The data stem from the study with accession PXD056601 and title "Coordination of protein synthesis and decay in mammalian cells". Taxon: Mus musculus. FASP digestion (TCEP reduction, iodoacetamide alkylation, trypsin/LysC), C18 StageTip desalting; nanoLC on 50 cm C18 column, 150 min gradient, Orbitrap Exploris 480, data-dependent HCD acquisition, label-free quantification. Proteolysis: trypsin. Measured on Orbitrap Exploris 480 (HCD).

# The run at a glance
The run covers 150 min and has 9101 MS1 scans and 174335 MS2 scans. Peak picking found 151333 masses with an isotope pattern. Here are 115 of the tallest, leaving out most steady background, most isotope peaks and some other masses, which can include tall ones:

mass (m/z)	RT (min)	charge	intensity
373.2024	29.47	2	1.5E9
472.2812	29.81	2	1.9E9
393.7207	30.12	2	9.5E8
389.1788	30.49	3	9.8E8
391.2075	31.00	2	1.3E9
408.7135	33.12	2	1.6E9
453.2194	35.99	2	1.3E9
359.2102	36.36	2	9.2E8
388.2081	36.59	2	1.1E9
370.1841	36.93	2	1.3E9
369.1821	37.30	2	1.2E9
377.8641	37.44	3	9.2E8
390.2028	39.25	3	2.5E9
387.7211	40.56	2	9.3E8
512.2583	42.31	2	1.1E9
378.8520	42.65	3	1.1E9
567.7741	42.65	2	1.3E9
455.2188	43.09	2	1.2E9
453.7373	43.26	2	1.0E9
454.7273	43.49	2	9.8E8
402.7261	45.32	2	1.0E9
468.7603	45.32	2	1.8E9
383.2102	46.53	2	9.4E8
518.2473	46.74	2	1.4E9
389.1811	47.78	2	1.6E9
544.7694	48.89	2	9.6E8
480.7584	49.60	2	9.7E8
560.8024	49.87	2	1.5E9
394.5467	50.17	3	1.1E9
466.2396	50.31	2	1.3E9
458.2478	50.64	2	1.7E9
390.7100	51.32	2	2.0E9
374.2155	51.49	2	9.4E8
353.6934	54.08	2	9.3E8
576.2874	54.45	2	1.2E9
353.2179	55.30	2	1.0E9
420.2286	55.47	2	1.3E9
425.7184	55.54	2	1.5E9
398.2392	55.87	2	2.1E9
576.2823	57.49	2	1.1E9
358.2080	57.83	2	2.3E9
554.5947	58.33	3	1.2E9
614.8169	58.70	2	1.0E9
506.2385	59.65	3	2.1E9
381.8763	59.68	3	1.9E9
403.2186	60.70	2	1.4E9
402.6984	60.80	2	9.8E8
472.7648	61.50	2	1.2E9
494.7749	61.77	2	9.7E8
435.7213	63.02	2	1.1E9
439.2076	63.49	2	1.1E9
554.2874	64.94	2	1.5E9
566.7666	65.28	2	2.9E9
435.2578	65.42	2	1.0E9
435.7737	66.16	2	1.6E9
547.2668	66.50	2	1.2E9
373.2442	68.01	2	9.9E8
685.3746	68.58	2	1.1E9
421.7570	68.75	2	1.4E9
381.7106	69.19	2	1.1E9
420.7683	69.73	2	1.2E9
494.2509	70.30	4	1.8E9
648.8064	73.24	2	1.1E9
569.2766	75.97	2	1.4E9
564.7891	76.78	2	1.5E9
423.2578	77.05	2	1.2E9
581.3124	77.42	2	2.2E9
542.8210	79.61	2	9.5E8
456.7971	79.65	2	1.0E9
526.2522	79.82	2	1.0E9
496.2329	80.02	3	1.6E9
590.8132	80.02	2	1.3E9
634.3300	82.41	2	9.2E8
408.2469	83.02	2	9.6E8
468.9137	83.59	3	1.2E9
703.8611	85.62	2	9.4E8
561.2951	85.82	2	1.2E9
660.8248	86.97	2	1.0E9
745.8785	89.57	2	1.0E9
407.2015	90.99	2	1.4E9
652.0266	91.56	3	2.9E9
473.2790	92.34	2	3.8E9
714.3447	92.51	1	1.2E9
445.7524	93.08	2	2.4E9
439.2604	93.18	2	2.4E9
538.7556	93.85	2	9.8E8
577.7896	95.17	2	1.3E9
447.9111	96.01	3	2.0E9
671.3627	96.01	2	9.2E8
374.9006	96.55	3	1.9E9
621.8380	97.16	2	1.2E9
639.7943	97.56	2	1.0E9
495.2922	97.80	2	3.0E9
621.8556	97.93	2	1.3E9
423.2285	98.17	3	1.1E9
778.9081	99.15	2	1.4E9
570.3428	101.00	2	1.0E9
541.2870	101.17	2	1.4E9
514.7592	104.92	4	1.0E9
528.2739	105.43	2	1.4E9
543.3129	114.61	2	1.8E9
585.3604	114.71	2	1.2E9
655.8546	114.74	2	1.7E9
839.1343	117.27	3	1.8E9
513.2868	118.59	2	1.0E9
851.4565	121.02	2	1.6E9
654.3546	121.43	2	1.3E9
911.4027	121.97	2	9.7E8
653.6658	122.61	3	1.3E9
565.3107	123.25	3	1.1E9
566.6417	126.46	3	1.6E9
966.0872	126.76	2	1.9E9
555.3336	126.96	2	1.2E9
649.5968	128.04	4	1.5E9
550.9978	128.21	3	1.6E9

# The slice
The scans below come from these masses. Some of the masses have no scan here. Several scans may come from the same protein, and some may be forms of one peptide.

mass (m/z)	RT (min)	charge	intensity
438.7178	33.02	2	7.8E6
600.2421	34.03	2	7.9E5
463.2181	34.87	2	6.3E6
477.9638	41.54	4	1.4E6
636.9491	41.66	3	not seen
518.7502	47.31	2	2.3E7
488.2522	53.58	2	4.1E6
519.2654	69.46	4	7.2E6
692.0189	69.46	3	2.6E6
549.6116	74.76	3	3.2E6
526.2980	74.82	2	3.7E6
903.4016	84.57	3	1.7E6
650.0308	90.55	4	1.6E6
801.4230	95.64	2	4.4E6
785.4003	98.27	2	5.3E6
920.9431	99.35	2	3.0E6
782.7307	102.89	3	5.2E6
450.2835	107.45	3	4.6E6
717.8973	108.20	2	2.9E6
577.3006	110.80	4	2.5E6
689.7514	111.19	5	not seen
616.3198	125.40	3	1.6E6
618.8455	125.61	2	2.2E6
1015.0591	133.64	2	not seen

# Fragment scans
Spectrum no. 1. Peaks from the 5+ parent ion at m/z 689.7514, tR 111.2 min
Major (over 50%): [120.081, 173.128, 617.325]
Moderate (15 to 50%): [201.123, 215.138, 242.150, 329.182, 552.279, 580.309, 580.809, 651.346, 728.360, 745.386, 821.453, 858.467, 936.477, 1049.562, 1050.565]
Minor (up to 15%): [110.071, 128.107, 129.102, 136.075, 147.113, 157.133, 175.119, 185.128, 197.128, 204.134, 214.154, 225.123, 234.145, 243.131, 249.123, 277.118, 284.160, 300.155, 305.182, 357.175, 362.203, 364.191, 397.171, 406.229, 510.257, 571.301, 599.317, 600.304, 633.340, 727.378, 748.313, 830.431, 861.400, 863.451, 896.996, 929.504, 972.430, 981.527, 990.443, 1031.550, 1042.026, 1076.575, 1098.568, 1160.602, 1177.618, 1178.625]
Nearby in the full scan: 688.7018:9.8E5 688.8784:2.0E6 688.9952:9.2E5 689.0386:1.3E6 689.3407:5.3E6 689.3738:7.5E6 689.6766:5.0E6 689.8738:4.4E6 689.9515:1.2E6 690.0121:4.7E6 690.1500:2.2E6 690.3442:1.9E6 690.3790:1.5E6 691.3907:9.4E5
Identified fragments:
mz,ion
110.071,imm(H)
120.081,imm(F)
175.119,y1
215.138,a2
225.123,b2-H2O
243.131,b2
300.155,int IAD
728.360,b7
830.431,y23^3
863.451,y24^3
936.477,b18^2
1042.026,y19^2
1098.568,y20^2
Leading candidate: ELSNGNLEVGVHIADVSHFIRPGNALDQESAR - highly likely
Likely interfering peptide: VTTMDAELEFAIQPNTTGK/3 at m/z 689.34, with y1 147.113, b2 201.123, y2 204.134, y3 305.182, y4 406.229, y6 617.325, y7 745.386, y8 858.467, b8 861.400, y9 929.504, b9 990.443, y10 1076.575

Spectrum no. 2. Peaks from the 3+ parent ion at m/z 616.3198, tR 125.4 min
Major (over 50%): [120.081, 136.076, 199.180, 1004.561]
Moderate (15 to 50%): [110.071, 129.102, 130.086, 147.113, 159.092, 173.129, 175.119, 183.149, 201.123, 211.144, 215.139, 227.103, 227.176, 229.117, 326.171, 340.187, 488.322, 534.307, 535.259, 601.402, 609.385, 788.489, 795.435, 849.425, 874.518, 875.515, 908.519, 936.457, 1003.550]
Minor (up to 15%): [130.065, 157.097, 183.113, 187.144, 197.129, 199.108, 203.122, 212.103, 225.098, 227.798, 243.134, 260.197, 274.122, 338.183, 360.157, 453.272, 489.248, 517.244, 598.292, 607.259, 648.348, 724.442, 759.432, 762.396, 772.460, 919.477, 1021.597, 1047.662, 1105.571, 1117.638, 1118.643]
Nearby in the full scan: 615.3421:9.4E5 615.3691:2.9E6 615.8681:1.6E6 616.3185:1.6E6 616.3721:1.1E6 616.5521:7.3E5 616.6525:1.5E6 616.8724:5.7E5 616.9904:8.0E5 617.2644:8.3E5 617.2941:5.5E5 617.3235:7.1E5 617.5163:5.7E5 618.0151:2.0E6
Identified fragments:
mz,ion
175.119,y1
201.123,a2
229.117,b2
360.157,b3
535.259,y4
648.348,y5
762.396,y6
849.425,y7
936.457,y8
Leading candidate: IDMVPELLSSNLC[+57.0215]SLR - highly likely
Likely interfering peptide: LLESWLTLVR/2 at m/z 615.37, with b2 227.176, y4 488.322, y5 601.402, y7 874.518, y8 1003.550

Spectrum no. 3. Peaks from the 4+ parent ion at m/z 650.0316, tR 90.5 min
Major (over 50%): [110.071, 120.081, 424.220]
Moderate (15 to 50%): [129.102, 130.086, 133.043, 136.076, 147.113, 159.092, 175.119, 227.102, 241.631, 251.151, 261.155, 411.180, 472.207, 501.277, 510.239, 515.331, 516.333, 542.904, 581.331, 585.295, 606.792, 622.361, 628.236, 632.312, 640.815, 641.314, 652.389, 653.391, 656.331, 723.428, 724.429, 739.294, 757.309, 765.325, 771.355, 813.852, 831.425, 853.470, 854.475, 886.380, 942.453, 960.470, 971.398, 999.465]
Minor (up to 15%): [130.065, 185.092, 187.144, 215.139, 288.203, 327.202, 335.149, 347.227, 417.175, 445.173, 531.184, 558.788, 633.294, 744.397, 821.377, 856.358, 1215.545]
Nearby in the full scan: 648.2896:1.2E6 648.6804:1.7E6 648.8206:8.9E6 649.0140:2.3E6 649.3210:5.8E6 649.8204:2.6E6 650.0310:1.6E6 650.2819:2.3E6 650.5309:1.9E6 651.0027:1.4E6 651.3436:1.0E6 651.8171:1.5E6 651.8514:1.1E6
Identified fragments:
mz,ion
110.071,imm(H)
133.043,imm(C(cam))
175.119,y1
251.151,b2
335.149,y2
411.180,b3
472.207,y3
531.184,int PGC[+57.0215]TD
542.904,y14^3
585.295,y4
628.236,int PPGC[+57.0215]TD
656.331,y5
739.294,b6-H2O
757.309,b6
765.325,y13^2
771.355,y6
813.852,y14^2
856.358,b15^2
886.380,y7
971.398,b8
999.465,y8
1215.545,y10
Leading candidate: HLC[+57.0215]VC[+57.0215]SVDPPGC[+57.0215]TDIDDALHC[+57.0215]R - almost certain

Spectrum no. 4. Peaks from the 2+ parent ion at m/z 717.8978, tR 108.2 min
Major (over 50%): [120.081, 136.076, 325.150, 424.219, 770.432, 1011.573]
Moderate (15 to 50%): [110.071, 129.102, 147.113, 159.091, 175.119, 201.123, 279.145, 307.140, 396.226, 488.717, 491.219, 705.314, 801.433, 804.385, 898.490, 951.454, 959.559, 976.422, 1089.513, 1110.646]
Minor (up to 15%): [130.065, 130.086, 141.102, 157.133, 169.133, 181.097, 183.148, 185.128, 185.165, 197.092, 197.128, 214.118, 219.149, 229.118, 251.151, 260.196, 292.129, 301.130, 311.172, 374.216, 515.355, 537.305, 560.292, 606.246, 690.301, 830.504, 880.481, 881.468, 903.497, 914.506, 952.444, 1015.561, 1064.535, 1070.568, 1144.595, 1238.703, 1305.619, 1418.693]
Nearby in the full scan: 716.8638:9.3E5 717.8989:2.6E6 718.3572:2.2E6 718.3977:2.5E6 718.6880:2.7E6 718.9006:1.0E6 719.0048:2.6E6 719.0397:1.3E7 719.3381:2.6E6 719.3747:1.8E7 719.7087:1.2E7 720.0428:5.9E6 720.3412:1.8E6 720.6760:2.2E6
Identified fragments:
mz,ion
129.102,y1-H2O
130.086,y1-NH3
136.076,imm(Y)
147.113,y1
157.133,a2
185.128,b2
260.196,y2
515.355,y5
830.504,y8
1070.568,y10-NH3
Leading candidate: LAYQESEVAALLK - highly likely

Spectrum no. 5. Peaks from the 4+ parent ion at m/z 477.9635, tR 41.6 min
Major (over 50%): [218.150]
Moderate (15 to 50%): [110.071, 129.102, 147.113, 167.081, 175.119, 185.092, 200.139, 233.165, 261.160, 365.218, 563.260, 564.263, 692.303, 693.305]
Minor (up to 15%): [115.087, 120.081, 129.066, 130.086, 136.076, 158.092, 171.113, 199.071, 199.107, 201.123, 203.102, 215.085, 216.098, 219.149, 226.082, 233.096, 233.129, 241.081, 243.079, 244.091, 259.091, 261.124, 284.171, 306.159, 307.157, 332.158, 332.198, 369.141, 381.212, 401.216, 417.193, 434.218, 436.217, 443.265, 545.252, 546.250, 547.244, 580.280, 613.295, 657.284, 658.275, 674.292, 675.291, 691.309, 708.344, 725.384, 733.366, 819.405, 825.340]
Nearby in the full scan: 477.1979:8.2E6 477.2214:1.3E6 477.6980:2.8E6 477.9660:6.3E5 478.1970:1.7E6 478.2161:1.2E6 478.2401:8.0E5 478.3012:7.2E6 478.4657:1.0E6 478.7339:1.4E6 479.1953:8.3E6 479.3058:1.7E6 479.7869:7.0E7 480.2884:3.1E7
Identified fragments:
mz,ion
110.071,imm(H)
129.102,y1-H2O
130.086,y1-NH3
136.076,imm(Y)
147.113,y1
216.098,a2
226.082,b2-H2O
244.091,b2
284.171,y2
417.193,y14^4
733.366,y6
Leading candidate: NEPYENDGEKGQYTHK - highly likely

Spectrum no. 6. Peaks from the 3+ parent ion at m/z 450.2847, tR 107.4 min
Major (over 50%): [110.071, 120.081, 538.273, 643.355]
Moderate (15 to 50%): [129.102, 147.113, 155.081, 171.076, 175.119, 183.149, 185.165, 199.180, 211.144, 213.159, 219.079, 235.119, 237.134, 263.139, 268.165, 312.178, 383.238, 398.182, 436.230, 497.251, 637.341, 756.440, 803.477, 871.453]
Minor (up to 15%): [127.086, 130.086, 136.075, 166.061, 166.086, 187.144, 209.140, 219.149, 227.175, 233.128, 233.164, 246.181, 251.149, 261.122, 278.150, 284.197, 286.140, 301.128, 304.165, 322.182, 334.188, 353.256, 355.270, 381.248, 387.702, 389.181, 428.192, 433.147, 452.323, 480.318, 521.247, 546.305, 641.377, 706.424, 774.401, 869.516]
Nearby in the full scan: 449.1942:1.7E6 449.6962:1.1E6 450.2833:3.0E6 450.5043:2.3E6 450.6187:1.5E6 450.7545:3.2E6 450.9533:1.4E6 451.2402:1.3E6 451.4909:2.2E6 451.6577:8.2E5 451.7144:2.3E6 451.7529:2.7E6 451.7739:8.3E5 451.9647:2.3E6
Identified fragments:
mz,ion
110.071,imm(H)
129.102,y1-H2O
130.086,y1-NH3
136.075,imm(Y)
147.113,y1
185.165,a2
213.159,b2
246.181,y2
268.165,int LGP
322.182,y5^2
381.248,int LLGP
383.238,y3
398.182,int PYH
452.323,a5
480.318,b5
497.251,int PYHV
546.305,y4
643.355,y5
756.440,y6
869.516,y7
Leading candidate: VLLGPLLPYHVK - almost certain
Likely interfering peptide: IIGVFVDALPHVPEHR/4 at m/z 450.50, with y1 175.119, b2 227.175, b3 284.197, y2 312.178, y4 538.273, y5 637.341, y6 774.401, y7 871.453

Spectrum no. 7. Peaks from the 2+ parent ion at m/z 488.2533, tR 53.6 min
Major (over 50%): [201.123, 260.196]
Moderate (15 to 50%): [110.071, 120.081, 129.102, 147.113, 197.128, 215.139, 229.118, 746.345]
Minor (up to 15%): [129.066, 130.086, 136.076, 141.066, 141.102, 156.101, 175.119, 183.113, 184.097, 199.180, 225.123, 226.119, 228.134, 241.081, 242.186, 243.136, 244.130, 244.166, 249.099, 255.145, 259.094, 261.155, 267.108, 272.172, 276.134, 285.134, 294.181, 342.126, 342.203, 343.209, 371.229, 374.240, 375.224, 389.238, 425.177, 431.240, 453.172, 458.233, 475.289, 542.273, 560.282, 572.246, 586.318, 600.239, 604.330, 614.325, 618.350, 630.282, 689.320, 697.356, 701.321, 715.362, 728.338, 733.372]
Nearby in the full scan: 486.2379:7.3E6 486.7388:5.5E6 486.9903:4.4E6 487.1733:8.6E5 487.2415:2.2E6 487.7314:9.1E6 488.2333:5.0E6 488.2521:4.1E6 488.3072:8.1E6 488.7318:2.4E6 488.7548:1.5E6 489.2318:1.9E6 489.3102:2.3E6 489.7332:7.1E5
Identified fragments:
mz,ion
129.102,y1-H2O
130.086,y1-NH3
147.113,y1
215.139,a2
225.123,b2-H2O
243.136,b2
244.130,y2-NH3
261.155,y2
374.240,y3
475.289,y4
586.318,y5-H2O
604.330,y5
733.372,y6
Leading candidate: ELEETLNK - almost certain

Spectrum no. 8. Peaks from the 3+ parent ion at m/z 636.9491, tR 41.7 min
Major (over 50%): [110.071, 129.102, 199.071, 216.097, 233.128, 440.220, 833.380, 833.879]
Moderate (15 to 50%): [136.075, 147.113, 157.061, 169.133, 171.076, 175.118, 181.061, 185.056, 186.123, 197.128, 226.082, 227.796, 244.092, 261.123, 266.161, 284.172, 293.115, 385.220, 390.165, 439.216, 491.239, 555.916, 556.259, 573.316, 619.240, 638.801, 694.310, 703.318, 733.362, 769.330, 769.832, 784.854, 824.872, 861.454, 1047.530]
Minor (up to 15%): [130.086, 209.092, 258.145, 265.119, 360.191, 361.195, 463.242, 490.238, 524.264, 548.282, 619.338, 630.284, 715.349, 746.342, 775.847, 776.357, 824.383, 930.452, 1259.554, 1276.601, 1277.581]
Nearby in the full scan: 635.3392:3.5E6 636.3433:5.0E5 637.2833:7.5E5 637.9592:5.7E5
Same neutral mass as scan 5, in a different charge state and at about the same time. Recurring here: that scan's b2, y1, y2 and y6.
Identified fragments:
mz,ion
110.071,imm(H)
129.102,y1-H2O
130.086,y1-NH3
136.075,imm(Y)
147.113,y1
186.123,int KG
216.097,a2
226.082,b2-H2O
233.128,int PY-CO
244.092,b2
258.145,int EK
261.123,int PY
265.119,int YT
266.161,y2-H2O
284.172,y2
293.115,int YE
385.220,y3
390.165,int EPY
524.264,y9^2
548.282,y4
630.284,y11-NH3^2
638.801,y11^2
694.310,y12-H2O^2
703.318,y12^2
715.349,y6-H2O
733.362,y6
775.847,y13-H2O^2
784.854,y13^2
824.383,y14-H2O^2
824.872,y14-NH3^2
833.380,y14^2
833.879,y14^2 iso1
861.454,y7
1047.530,y9
1259.554,y11-NH3
1276.601,y11
Leading candidate: NEPYENDGEKGQYTHK - almost certain

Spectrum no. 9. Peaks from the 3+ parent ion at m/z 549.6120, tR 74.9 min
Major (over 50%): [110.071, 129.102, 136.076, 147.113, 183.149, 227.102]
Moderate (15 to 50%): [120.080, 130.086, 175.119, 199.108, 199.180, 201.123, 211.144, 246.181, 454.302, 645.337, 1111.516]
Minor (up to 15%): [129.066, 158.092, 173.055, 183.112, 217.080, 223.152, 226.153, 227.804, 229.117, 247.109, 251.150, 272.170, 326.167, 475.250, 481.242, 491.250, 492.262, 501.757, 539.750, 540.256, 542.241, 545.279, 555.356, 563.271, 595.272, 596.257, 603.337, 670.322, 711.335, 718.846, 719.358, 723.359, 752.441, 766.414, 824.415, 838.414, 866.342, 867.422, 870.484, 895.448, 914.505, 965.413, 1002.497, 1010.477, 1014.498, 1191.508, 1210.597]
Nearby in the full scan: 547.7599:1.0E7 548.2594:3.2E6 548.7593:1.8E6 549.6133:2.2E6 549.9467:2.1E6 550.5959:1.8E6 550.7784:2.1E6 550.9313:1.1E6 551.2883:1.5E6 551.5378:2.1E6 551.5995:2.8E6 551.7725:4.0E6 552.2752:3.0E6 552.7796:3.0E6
Identified fragments:
mz,ion
129.102,y1-H2O
130.086,y1-NH3
136.076,imm(Y)
147.113,y1
183.149,a2
211.144,b2
246.181,y2
475.250,y4
542.241,int PEVTD
603.337,y5
670.322,y11^2
718.846,y12^2
766.414,y6
895.448,y7
1010.477,y8
1111.516,y9
1210.597,y10
Leading candidate: PLPEVTDEYKNDVK - almost certain

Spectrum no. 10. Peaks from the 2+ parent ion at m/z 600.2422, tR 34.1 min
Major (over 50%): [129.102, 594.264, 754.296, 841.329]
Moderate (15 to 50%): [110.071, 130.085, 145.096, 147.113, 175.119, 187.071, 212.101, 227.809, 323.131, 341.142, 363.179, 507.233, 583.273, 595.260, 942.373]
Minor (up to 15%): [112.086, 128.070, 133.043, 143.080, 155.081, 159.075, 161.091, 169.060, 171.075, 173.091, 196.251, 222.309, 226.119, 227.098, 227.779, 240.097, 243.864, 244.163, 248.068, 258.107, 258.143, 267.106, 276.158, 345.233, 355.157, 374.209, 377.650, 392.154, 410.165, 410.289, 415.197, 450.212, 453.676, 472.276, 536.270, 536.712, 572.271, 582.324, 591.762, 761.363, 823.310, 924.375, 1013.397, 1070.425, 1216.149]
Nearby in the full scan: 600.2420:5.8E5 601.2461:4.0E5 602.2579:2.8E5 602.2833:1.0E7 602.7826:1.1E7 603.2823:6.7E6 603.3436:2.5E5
Identified fragments:
mz,ion
112.086,imm(R-NH3)
133.043,imm(C(cam))
145.096,int AT-CO
155.081,int AT-H2O
159.075,a2
169.060,b2-H2O
173.091,int AT
175.119,y1
187.071,b2
240.097,b3-H2O
248.068,int SC[+57.0215]
258.107,b3
341.142,b4-H2O
363.179,y3
377.650,y7^2
450.212,y4
507.233,y5
594.264,y6
754.296,y7
823.310,y8-H2O
841.329,y8
924.375,y9-H2O
942.373,y9
1013.397,y10
1070.425,y11
Leading candidate: EGATSC[+57.0215]SGSGMR - almost certain

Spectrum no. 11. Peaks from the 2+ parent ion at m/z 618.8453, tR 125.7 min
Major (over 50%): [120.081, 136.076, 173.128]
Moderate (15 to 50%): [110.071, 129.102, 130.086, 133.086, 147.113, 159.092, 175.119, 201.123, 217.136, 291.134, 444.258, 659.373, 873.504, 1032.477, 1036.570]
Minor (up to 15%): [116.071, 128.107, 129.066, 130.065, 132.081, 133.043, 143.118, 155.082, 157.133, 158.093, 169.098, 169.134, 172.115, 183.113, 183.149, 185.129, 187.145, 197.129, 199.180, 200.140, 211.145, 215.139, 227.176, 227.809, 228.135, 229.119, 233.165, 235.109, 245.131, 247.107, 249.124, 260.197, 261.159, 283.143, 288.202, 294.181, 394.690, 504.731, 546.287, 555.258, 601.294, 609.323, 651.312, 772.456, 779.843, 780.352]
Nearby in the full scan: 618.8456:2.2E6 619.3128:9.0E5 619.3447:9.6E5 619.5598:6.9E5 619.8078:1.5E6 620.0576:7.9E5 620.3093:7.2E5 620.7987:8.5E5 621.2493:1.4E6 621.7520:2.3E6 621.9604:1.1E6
Identified fragments:
mz,ion
136.076,imm(Y)
158.093,y1-NH3
173.128,a2
175.119,y1
183.113,b2-H2O
201.123,b2
288.202,y2
546.287,y4
659.373,y5
772.456,y6
873.504,y7
1036.570,y8
Leading candidate: SLYTLLEEIR - almost certain

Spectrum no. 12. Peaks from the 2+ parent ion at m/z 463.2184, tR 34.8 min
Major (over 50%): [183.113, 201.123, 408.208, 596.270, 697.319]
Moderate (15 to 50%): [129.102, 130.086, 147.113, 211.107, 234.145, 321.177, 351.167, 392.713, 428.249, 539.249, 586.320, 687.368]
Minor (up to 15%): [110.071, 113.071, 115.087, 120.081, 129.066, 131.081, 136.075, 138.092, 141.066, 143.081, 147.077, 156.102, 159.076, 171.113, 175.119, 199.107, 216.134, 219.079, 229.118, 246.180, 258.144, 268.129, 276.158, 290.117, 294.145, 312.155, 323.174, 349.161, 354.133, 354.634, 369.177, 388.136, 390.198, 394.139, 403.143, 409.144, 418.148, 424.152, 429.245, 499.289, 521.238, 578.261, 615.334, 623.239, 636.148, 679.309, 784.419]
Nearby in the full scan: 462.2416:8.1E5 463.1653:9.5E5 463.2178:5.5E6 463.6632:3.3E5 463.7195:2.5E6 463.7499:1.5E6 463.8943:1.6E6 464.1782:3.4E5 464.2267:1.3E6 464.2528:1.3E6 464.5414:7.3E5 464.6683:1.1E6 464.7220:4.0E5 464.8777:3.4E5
Identified fragments:
mz,ion
129.102,y1-H2O
130.086,y1-NH3
131.081,int TG-CO
141.066,int TG-H2O
147.113,y1
159.076,int TG
201.123,a2
211.107,b2-H2O
216.134,y2-H2O
219.079,int MS
229.118,b2
234.145,y2
258.144,int VTG
290.117,int TGM
312.155,b3-H2O
321.177,y3
349.161,y7^2
369.177,b4-H2O
390.198,y4-H2O
408.208,y4
521.238,y5-H2O
539.249,y5
578.261,y6-H2O
596.270,y6
679.309,y7-H2O
697.319,y7
Leading candidate: EVTGMSSSK - almost certain
Likely interfering peptide: AAPTSAPPSK/2 at m/z 463.75, with b2 143.081, y4 428.249, y5 499.289, y6 586.320, y7 687.368, y8 784.419

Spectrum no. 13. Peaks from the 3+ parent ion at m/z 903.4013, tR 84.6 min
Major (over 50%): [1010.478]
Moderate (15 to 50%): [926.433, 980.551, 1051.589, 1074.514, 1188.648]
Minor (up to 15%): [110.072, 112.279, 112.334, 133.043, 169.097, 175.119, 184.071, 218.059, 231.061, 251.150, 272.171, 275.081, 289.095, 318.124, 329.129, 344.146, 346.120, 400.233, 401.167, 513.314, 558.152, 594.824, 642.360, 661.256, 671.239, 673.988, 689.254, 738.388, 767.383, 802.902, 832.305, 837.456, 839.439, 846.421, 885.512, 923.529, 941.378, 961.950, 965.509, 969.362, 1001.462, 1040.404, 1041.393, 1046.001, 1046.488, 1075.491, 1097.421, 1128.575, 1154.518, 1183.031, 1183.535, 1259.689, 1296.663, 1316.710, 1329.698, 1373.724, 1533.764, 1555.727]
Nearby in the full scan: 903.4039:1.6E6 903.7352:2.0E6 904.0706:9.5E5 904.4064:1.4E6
Identified fragments:
mz,ion
110.072,imm(H)
133.043,imm(C(cam))
169.097,int AP
175.119,y1
218.059,int GC[+57.0215]
231.061,b2
272.171,y2
275.081,int GC[+57.0215]G
289.095,int C[+57.0215]GA
329.129,int PAC[+57.0215]
344.146,b3
346.120,int GC[+57.0215]GA
400.233,y3
401.167,b4
513.314,y4
594.824,y11^2
642.360,y5
661.256,a7
671.239,b7-H2O
689.254,b7
767.383,y15^2
802.902,y16^2
846.421,y17^2
923.529,y8
926.433,y18^2
961.950,y19^2
980.551,y9
1001.462,y20-H2O^2
1010.478,y20^2
1046.001,y21^2
1051.589,y10
1074.514,y22^2
1154.518,y23^2
1183.031,y24^2
1183.535,y24^2 iso1
1188.648,y11
1259.689,y12
1316.710,y13
1373.724,y14
1533.764,y15
Leading candidate: DDIGC[+57.0215]GAPAC[+57.0215]SAC[+57.0215]GGAHAGPALELQPR - almost certain

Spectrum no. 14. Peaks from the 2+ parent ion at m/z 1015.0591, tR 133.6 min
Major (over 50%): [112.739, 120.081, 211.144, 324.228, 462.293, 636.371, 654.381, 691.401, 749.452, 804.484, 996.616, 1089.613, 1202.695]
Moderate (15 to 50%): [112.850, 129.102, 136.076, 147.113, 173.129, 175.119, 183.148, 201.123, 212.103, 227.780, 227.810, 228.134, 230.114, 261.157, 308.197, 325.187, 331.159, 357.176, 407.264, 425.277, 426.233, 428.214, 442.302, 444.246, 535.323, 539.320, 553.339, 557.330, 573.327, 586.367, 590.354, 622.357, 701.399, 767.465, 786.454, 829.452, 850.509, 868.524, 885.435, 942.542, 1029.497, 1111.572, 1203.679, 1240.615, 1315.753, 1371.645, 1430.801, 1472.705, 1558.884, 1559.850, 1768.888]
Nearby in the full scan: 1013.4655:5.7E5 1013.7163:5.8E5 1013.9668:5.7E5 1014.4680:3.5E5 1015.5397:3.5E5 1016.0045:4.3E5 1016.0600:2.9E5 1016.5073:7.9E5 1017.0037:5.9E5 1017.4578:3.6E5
Identified fragments:
mz,ion
120.081,imm(F)
175.119,y1
212.103,b3-H2O
230.114,b3
325.187,b4-H2O
357.176,int QDL
586.367,y5
701.399,y6
829.452,y7
942.542,y8
1089.613,y9
1202.695,y10
1315.753,y11
1430.801,y12
1558.884,y13
Leading candidate: AASLQQDLLFLQDQLGLR - almost certain

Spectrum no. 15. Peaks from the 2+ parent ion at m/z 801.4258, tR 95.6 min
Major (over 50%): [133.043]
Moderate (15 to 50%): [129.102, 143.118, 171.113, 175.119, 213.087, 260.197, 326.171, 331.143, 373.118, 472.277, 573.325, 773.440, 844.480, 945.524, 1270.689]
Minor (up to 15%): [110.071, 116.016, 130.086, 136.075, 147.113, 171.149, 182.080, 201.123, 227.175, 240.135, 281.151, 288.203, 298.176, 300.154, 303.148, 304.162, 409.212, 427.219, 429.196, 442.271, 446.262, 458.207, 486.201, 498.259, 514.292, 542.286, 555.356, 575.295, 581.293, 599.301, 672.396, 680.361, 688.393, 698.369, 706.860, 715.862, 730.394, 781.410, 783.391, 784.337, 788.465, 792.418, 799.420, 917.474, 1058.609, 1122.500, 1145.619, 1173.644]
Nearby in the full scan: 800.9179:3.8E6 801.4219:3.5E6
Identified fragments:
mz,ion
175.119,y1
201.123,a2
288.203,y2
573.325,y5
773.440,y7
792.418,parent-H2O^2
1145.619,y10
Leading candidate: DLDLPQFLSSPTLR - about even

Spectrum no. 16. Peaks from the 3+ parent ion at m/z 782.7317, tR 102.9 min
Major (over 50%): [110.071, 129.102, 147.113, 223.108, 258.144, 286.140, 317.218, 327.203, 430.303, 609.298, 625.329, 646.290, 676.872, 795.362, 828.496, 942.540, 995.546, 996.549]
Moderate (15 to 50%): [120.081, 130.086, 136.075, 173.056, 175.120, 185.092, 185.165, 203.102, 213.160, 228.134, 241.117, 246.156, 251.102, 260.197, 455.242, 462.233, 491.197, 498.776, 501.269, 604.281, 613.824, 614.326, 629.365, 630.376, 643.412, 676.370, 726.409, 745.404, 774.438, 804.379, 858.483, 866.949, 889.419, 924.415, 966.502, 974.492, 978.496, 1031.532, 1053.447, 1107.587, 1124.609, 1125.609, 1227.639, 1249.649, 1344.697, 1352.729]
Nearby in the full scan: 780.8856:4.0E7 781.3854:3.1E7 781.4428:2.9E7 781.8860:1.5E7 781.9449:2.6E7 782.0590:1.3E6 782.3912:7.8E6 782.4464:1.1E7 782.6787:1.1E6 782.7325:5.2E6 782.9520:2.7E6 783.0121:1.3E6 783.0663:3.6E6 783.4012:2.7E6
Identified fragments:
mz,ion
110.071,imm(H)
129.102,y1-H2O
130.086,y1-NH3
147.113,y1
173.056,b2
258.144,a3
260.197,y2
286.140,b3
317.218,y3
327.203,int NVI
430.303,y4
491.197,int TDHH
643.412,y6
646.290,b11^2
828.496,y8
889.419,b8
942.540,y9
974.492,y17^2
1344.697,y12
Leading candidate: N[+0.9840]GLLTDHHIC[+57.0215]EINGQNVIGLK - almost certain

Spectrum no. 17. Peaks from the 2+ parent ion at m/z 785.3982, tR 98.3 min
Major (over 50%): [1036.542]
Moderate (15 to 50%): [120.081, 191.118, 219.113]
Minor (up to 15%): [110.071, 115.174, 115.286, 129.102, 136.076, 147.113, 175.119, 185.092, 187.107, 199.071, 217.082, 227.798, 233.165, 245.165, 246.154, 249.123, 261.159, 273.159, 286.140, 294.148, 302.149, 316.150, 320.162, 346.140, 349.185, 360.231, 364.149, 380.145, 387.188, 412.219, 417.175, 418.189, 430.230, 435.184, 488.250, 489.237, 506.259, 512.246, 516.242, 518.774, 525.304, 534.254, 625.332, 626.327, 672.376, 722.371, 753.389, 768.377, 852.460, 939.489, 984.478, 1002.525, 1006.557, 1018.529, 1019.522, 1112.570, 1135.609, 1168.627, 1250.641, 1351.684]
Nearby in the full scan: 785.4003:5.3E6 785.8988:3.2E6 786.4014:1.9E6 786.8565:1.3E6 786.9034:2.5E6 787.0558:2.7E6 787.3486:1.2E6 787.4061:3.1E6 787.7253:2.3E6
Identified fragments:
mz,ion
120.081,imm(F)
136.076,imm(Y)
175.119,y1
185.092,int PS
187.107,int SV
191.118,a2
199.071,int TD-H2O
217.082,int TD
219.113,b2
249.123,int FT
302.149,b3-H2O
316.150,int TDV
320.162,b3
346.140,int FTD-H2O
349.185,y3
364.149,int FTD
412.219,int PSVQ
417.175,b4-H2O
435.184,b4
506.259,a5
512.246,y4
516.242,b5-H2O
518.774,y9^2
525.304,int PSVQI
534.254,b5
625.332,y5
753.389,y6
852.460,y7
939.489,y8
1018.529,y9-H2O
1019.522,y9-NH3
1036.542,y9
1135.609,y10
1250.641,y11
1351.684,y12
Leading candidate: AFTDVPSVQIYSSR - almost certain

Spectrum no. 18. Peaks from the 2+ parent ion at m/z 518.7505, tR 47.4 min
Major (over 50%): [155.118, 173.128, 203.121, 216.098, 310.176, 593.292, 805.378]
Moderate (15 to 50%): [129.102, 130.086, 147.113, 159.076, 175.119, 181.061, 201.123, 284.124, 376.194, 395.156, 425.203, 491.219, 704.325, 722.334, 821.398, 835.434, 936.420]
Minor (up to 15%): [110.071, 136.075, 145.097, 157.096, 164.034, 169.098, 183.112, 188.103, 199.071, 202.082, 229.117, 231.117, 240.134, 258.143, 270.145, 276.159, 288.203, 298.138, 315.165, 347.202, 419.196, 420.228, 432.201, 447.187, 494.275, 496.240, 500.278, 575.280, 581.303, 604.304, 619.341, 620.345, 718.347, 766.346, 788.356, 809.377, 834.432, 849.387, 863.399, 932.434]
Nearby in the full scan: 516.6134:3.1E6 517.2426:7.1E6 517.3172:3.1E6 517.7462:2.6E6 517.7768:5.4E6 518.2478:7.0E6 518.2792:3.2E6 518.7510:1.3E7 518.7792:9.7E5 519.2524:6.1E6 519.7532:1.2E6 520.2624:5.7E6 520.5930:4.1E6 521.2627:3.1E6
Identified fragments:
mz,ion
129.102,y1-H2O
130.086,y1-NH3
136.075,imm(Y)
147.113,y1
188.103,a2
199.071,b2-NH3
216.098,b2
284.124,int PAD
298.138,b3-NH3
310.176,y2
315.165,b3
425.203,y3
447.187,int PADY
496.240,y4
575.280,y5-H2O
593.292,y5
704.325,y6-H2O
722.334,y6
821.398,y7
932.434,y8-NH3
Leading candidate: SQVEPADYK - almost certain
Likely interfering peptide: VMSNLDSNR/2 at m/z 518.25, with y1 175.119, b2 231.117, y3 376.194, y4 491.219, y5 604.304, y6 718.347, y7 805.378, y8 936.420

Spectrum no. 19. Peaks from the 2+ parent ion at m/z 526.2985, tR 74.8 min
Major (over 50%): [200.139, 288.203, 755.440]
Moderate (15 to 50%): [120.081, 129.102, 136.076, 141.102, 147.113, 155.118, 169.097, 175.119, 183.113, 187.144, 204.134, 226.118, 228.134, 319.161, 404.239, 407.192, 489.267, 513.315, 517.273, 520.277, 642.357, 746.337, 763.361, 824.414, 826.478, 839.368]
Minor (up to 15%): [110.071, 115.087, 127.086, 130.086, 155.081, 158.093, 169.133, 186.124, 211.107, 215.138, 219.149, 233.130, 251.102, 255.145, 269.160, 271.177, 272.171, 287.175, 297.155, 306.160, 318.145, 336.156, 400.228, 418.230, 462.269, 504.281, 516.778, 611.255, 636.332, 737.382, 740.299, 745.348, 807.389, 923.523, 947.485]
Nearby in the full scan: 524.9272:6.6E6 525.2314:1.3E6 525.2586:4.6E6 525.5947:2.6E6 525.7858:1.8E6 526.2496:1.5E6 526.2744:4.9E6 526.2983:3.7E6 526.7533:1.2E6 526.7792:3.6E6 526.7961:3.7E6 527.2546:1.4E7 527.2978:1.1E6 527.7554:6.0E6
Against scan 13, the neutral mass is about 1656.60 Da lighter. The peaks in common include that scan's y1, y2, y3, y4, y5 and y8.
Identified fragments:
mz,ion
158.093,y1-NH3
175.119,y1
226.118,b3
255.145,y2-NH3
269.160,a4
272.171,y2
297.155,b4
400.228,y3
462.269,y8^2
513.315,y4
642.357,y5
755.440,y6
826.478,y7
923.523,y8
Leading candidate: AGPALELQPR - almost certain

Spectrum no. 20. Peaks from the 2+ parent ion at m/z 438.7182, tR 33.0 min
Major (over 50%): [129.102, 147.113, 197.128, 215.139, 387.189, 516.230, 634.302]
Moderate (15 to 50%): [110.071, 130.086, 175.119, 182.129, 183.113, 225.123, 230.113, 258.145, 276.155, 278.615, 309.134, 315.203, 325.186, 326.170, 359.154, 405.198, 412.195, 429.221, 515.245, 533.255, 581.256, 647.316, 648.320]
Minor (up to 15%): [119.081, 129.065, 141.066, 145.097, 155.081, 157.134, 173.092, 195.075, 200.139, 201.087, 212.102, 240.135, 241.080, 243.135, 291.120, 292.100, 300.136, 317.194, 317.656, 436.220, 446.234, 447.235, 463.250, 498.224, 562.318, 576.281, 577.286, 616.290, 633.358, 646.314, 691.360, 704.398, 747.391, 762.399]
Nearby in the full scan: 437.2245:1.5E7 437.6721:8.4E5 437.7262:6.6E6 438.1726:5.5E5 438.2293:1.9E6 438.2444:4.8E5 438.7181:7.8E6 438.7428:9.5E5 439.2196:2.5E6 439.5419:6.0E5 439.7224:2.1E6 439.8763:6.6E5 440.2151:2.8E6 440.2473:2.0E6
Identified fragments:
mz,ion
129.102,y1-H2O
130.086,y1-NH3
147.113,y1
212.102,int TQ-H2O
215.139,a2
225.123,b2-H2O
230.113,int TQ
243.135,b2
258.145,y2-H2O
276.155,y2
317.656,y5^2
326.170,b3-H2O
359.154,int TQE
387.189,y3-H2O
405.198,y3
515.245,y4-H2O
516.230,y4-NH3
533.255,y4
616.290,y5-H2O
634.302,y5
747.391,y6
Leading candidate: ELTQEEK - almost certain

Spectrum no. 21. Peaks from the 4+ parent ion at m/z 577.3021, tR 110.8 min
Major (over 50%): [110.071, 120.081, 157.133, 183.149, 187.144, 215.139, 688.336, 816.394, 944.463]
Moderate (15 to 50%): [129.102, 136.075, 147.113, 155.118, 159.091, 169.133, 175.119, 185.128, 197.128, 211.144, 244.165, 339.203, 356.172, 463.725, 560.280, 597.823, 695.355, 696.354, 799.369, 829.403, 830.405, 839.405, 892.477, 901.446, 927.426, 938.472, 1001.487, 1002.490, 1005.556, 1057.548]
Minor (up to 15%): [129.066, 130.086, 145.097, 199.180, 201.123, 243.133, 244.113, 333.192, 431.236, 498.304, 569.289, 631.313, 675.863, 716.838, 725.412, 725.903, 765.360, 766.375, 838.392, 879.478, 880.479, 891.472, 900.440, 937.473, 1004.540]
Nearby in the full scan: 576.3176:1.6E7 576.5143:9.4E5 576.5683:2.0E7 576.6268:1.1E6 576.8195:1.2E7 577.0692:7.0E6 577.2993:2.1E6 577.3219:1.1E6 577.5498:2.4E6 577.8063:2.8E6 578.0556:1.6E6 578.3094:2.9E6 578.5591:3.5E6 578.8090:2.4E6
Identified fragments:
mz,ion
110.071,imm(H)
120.081,imm(F)
175.119,y1
215.139,a2
243.133,b2
597.823,y10^2
675.863,y12^2
725.412,y13^2
766.375,b15-NH3^2
839.405,b8-H2O
938.472,b9-H2O
1001.487,b19-NH3^2
1057.548,b20-H2O^2
Leading candidate: ELSNGNLEVGVHIADVSHFIR - about even

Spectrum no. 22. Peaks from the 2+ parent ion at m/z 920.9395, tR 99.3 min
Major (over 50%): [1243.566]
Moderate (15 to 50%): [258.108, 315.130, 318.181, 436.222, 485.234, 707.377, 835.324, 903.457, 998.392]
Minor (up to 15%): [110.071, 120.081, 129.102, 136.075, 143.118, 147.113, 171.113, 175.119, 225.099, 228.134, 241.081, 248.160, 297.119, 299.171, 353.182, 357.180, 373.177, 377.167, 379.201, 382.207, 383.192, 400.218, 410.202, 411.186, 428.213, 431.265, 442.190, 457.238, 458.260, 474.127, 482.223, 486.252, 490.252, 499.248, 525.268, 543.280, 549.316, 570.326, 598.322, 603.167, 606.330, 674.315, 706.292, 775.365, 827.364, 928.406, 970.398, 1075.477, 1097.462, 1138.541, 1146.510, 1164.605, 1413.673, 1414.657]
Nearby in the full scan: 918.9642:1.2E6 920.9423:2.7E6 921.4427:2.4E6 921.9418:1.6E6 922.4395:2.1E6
Identified fragments:
mz,ion
120.081,imm(F)
129.102,y1-H2O
136.075,imm(Y)
143.118,a2
147.113,y1
171.113,b2
297.119,int QEG-H2O
299.171,b3
315.130,int QEG
400.218,a4
410.202,b4-H2O
411.186,b4-NH3
428.213,b4
457.238,a5
485.234,b5
570.326,a6
598.322,b6
827.364,y6
928.406,y7
1075.477,y8
1146.510,y9
1243.566,y10
1413.673,y12
Leading candidate: AVQEGIPAFTC[+57.0215]EEYVK - almost certain

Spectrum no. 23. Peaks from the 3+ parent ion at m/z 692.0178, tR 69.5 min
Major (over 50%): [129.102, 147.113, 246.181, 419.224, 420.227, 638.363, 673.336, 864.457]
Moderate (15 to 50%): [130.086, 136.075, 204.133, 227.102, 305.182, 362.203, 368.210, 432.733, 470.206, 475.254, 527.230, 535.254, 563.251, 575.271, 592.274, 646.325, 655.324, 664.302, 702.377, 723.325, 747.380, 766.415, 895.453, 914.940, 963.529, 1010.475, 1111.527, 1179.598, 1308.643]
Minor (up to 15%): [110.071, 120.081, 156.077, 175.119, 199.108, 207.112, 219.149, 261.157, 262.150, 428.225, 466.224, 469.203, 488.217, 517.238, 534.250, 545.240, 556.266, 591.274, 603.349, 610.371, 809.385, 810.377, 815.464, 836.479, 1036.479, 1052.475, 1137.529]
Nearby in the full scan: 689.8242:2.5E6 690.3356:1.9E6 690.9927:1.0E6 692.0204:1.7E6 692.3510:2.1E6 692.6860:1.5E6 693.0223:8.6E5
Relative to scan 9, the neutral mass is about 427.22 Da heavier. Recurring here: that scan's y1, y2, y4, y5, y6, y7, y8 and y9. Moved by the same mass: that scan's b2 to 638.363 (b6 here).
Identified fragments:
mz,ion
129.102,y1-H2O
130.086,y1-NH3
136.075,imm(Y)
147.113,y1
246.181,y2
368.210,b7^2
428.225,b4
432.733,b8^2
475.254,y4
535.254,int EYKN
556.266,y9^2
603.349,y5
610.371,a6
638.363,b6
766.415,y6
864.457,b8
895.453,y7
914.940,b16^2
963.529,b9
1010.475,y8
1111.527,y9
1179.598,b11
1308.643,b12
Leading candidate: SPSRPLPEVTDEYKNDVK - almost certain

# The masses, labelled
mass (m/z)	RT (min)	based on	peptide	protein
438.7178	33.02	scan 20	ELTQEEK	Eif2b4 (or a close relative)
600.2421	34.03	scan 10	EGATSC[+57.0215]SGSGMR	Zswim8
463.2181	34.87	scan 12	EVTGMSSSK	Eif2b4
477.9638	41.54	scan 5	NEPYENDGEKGQYTHK	Pitpnb
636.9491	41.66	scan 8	NEPYENDGEKGQYTHK	Pitpnb
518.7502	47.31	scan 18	SQVEPADYK	Pitpnb
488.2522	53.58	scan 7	ELEETLNK	Clasp2
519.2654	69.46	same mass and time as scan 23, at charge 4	SPSRPLPEVTDEYKNDVK	Ssb
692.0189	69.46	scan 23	SPSRPLPEVTDEYKNDVK	Ssb
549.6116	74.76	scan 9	PLPEVTDEYKNDVK	Ssb
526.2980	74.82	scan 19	AGPALELQPR	Dis3
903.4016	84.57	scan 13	DDIGC[+57.0215]GAPAC[+57.0215]SAC[+57.0215]GGAHAGPALELQPR	Dis3
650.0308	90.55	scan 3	HLC[+57.0215]VC[+57.0215]SVDPPGC[+57.0215]TDIDDALHC[+57.0215]R	Dis3
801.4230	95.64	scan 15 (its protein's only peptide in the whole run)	DLDLPQFLSSPTLR (only a guess)	Klne, if the peptide is right (rests on one peptide)
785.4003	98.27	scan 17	AFTDVPSVQIYSSR	Clasp2
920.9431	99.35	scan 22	AVQEGIPAFTC[+57.0215]EEYVK	Dis3
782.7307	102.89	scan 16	N[+0.9840]GLLTDHHIC[+57.0215]EINGQNVIGLK	Sdcbp
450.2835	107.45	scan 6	VLLGPLLPYHVK	Haus5
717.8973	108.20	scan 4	LAYQESEVAALLK	Zswim8
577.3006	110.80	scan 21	ELSNGNLEVGVHIADVSHFIR (only a guess)	Dis3, if the peptide is right
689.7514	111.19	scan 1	ELSNGNLEVGVHIADVSHFIRPGNALDQESAR	Dis3
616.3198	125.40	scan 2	IDMVPELLSSNLC[+57.0215]SLR	Dis3
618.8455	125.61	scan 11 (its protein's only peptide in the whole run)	SLYTLLEEIR	Dis3l (rests on one peptide)
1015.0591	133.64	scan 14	AASLQQDLLFLQDQLGLR	Haus5

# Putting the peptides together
- Scans 1, 2, 3, 13, 19 and 22: 6 peptides of Exosome complex exonuclease RRP44 (Dis3, Q9CSH3). These scans cover residues 27-53, 184-199, 472-525 and 537-552 of its 958 residues. Scan 21 may belong here too.
- Scans 4 and 10: 2 peptides of Zinc finger SWIM domain-containing protein 8 (Zswim8, Q3UHH1). These scans cover residues 875-887 and 1439-1450 of its 1832 residues.
- Scans 5, 8 and 18: 2 peptides of Phosphatidylinositol transfer protein beta isoform (Pitpnb, P53811). These scans cover residues 45-60 and 147-155 of its 271 residues.
- Scans 6 and 14: 2 peptides of HAUS augmin-like complex subunit 5 (Haus5, Q9D786). These scans cover residues 457-468 and 515-532 of its 619 residues.
- Scans 7 and 17: 2 peptides of CLIP-associating protein 2 (Clasp2, Q8BRT1). These scans cover residues 79-100 of its 1286 residues.
- Scans 9 and 23: 2 peptides of Lupus La protein homolog (Ssb, P32067). These scans cover residues 92-109 of its 415 residues.
- Scans 12 and 20: 2 peptides of Translation initiation factor eIF2B subunit delta (Eif2b4, Q61749). These scans cover residues 30-36 and 284-292 of its 524 residues. 1 of the peptides could also come from a close relative.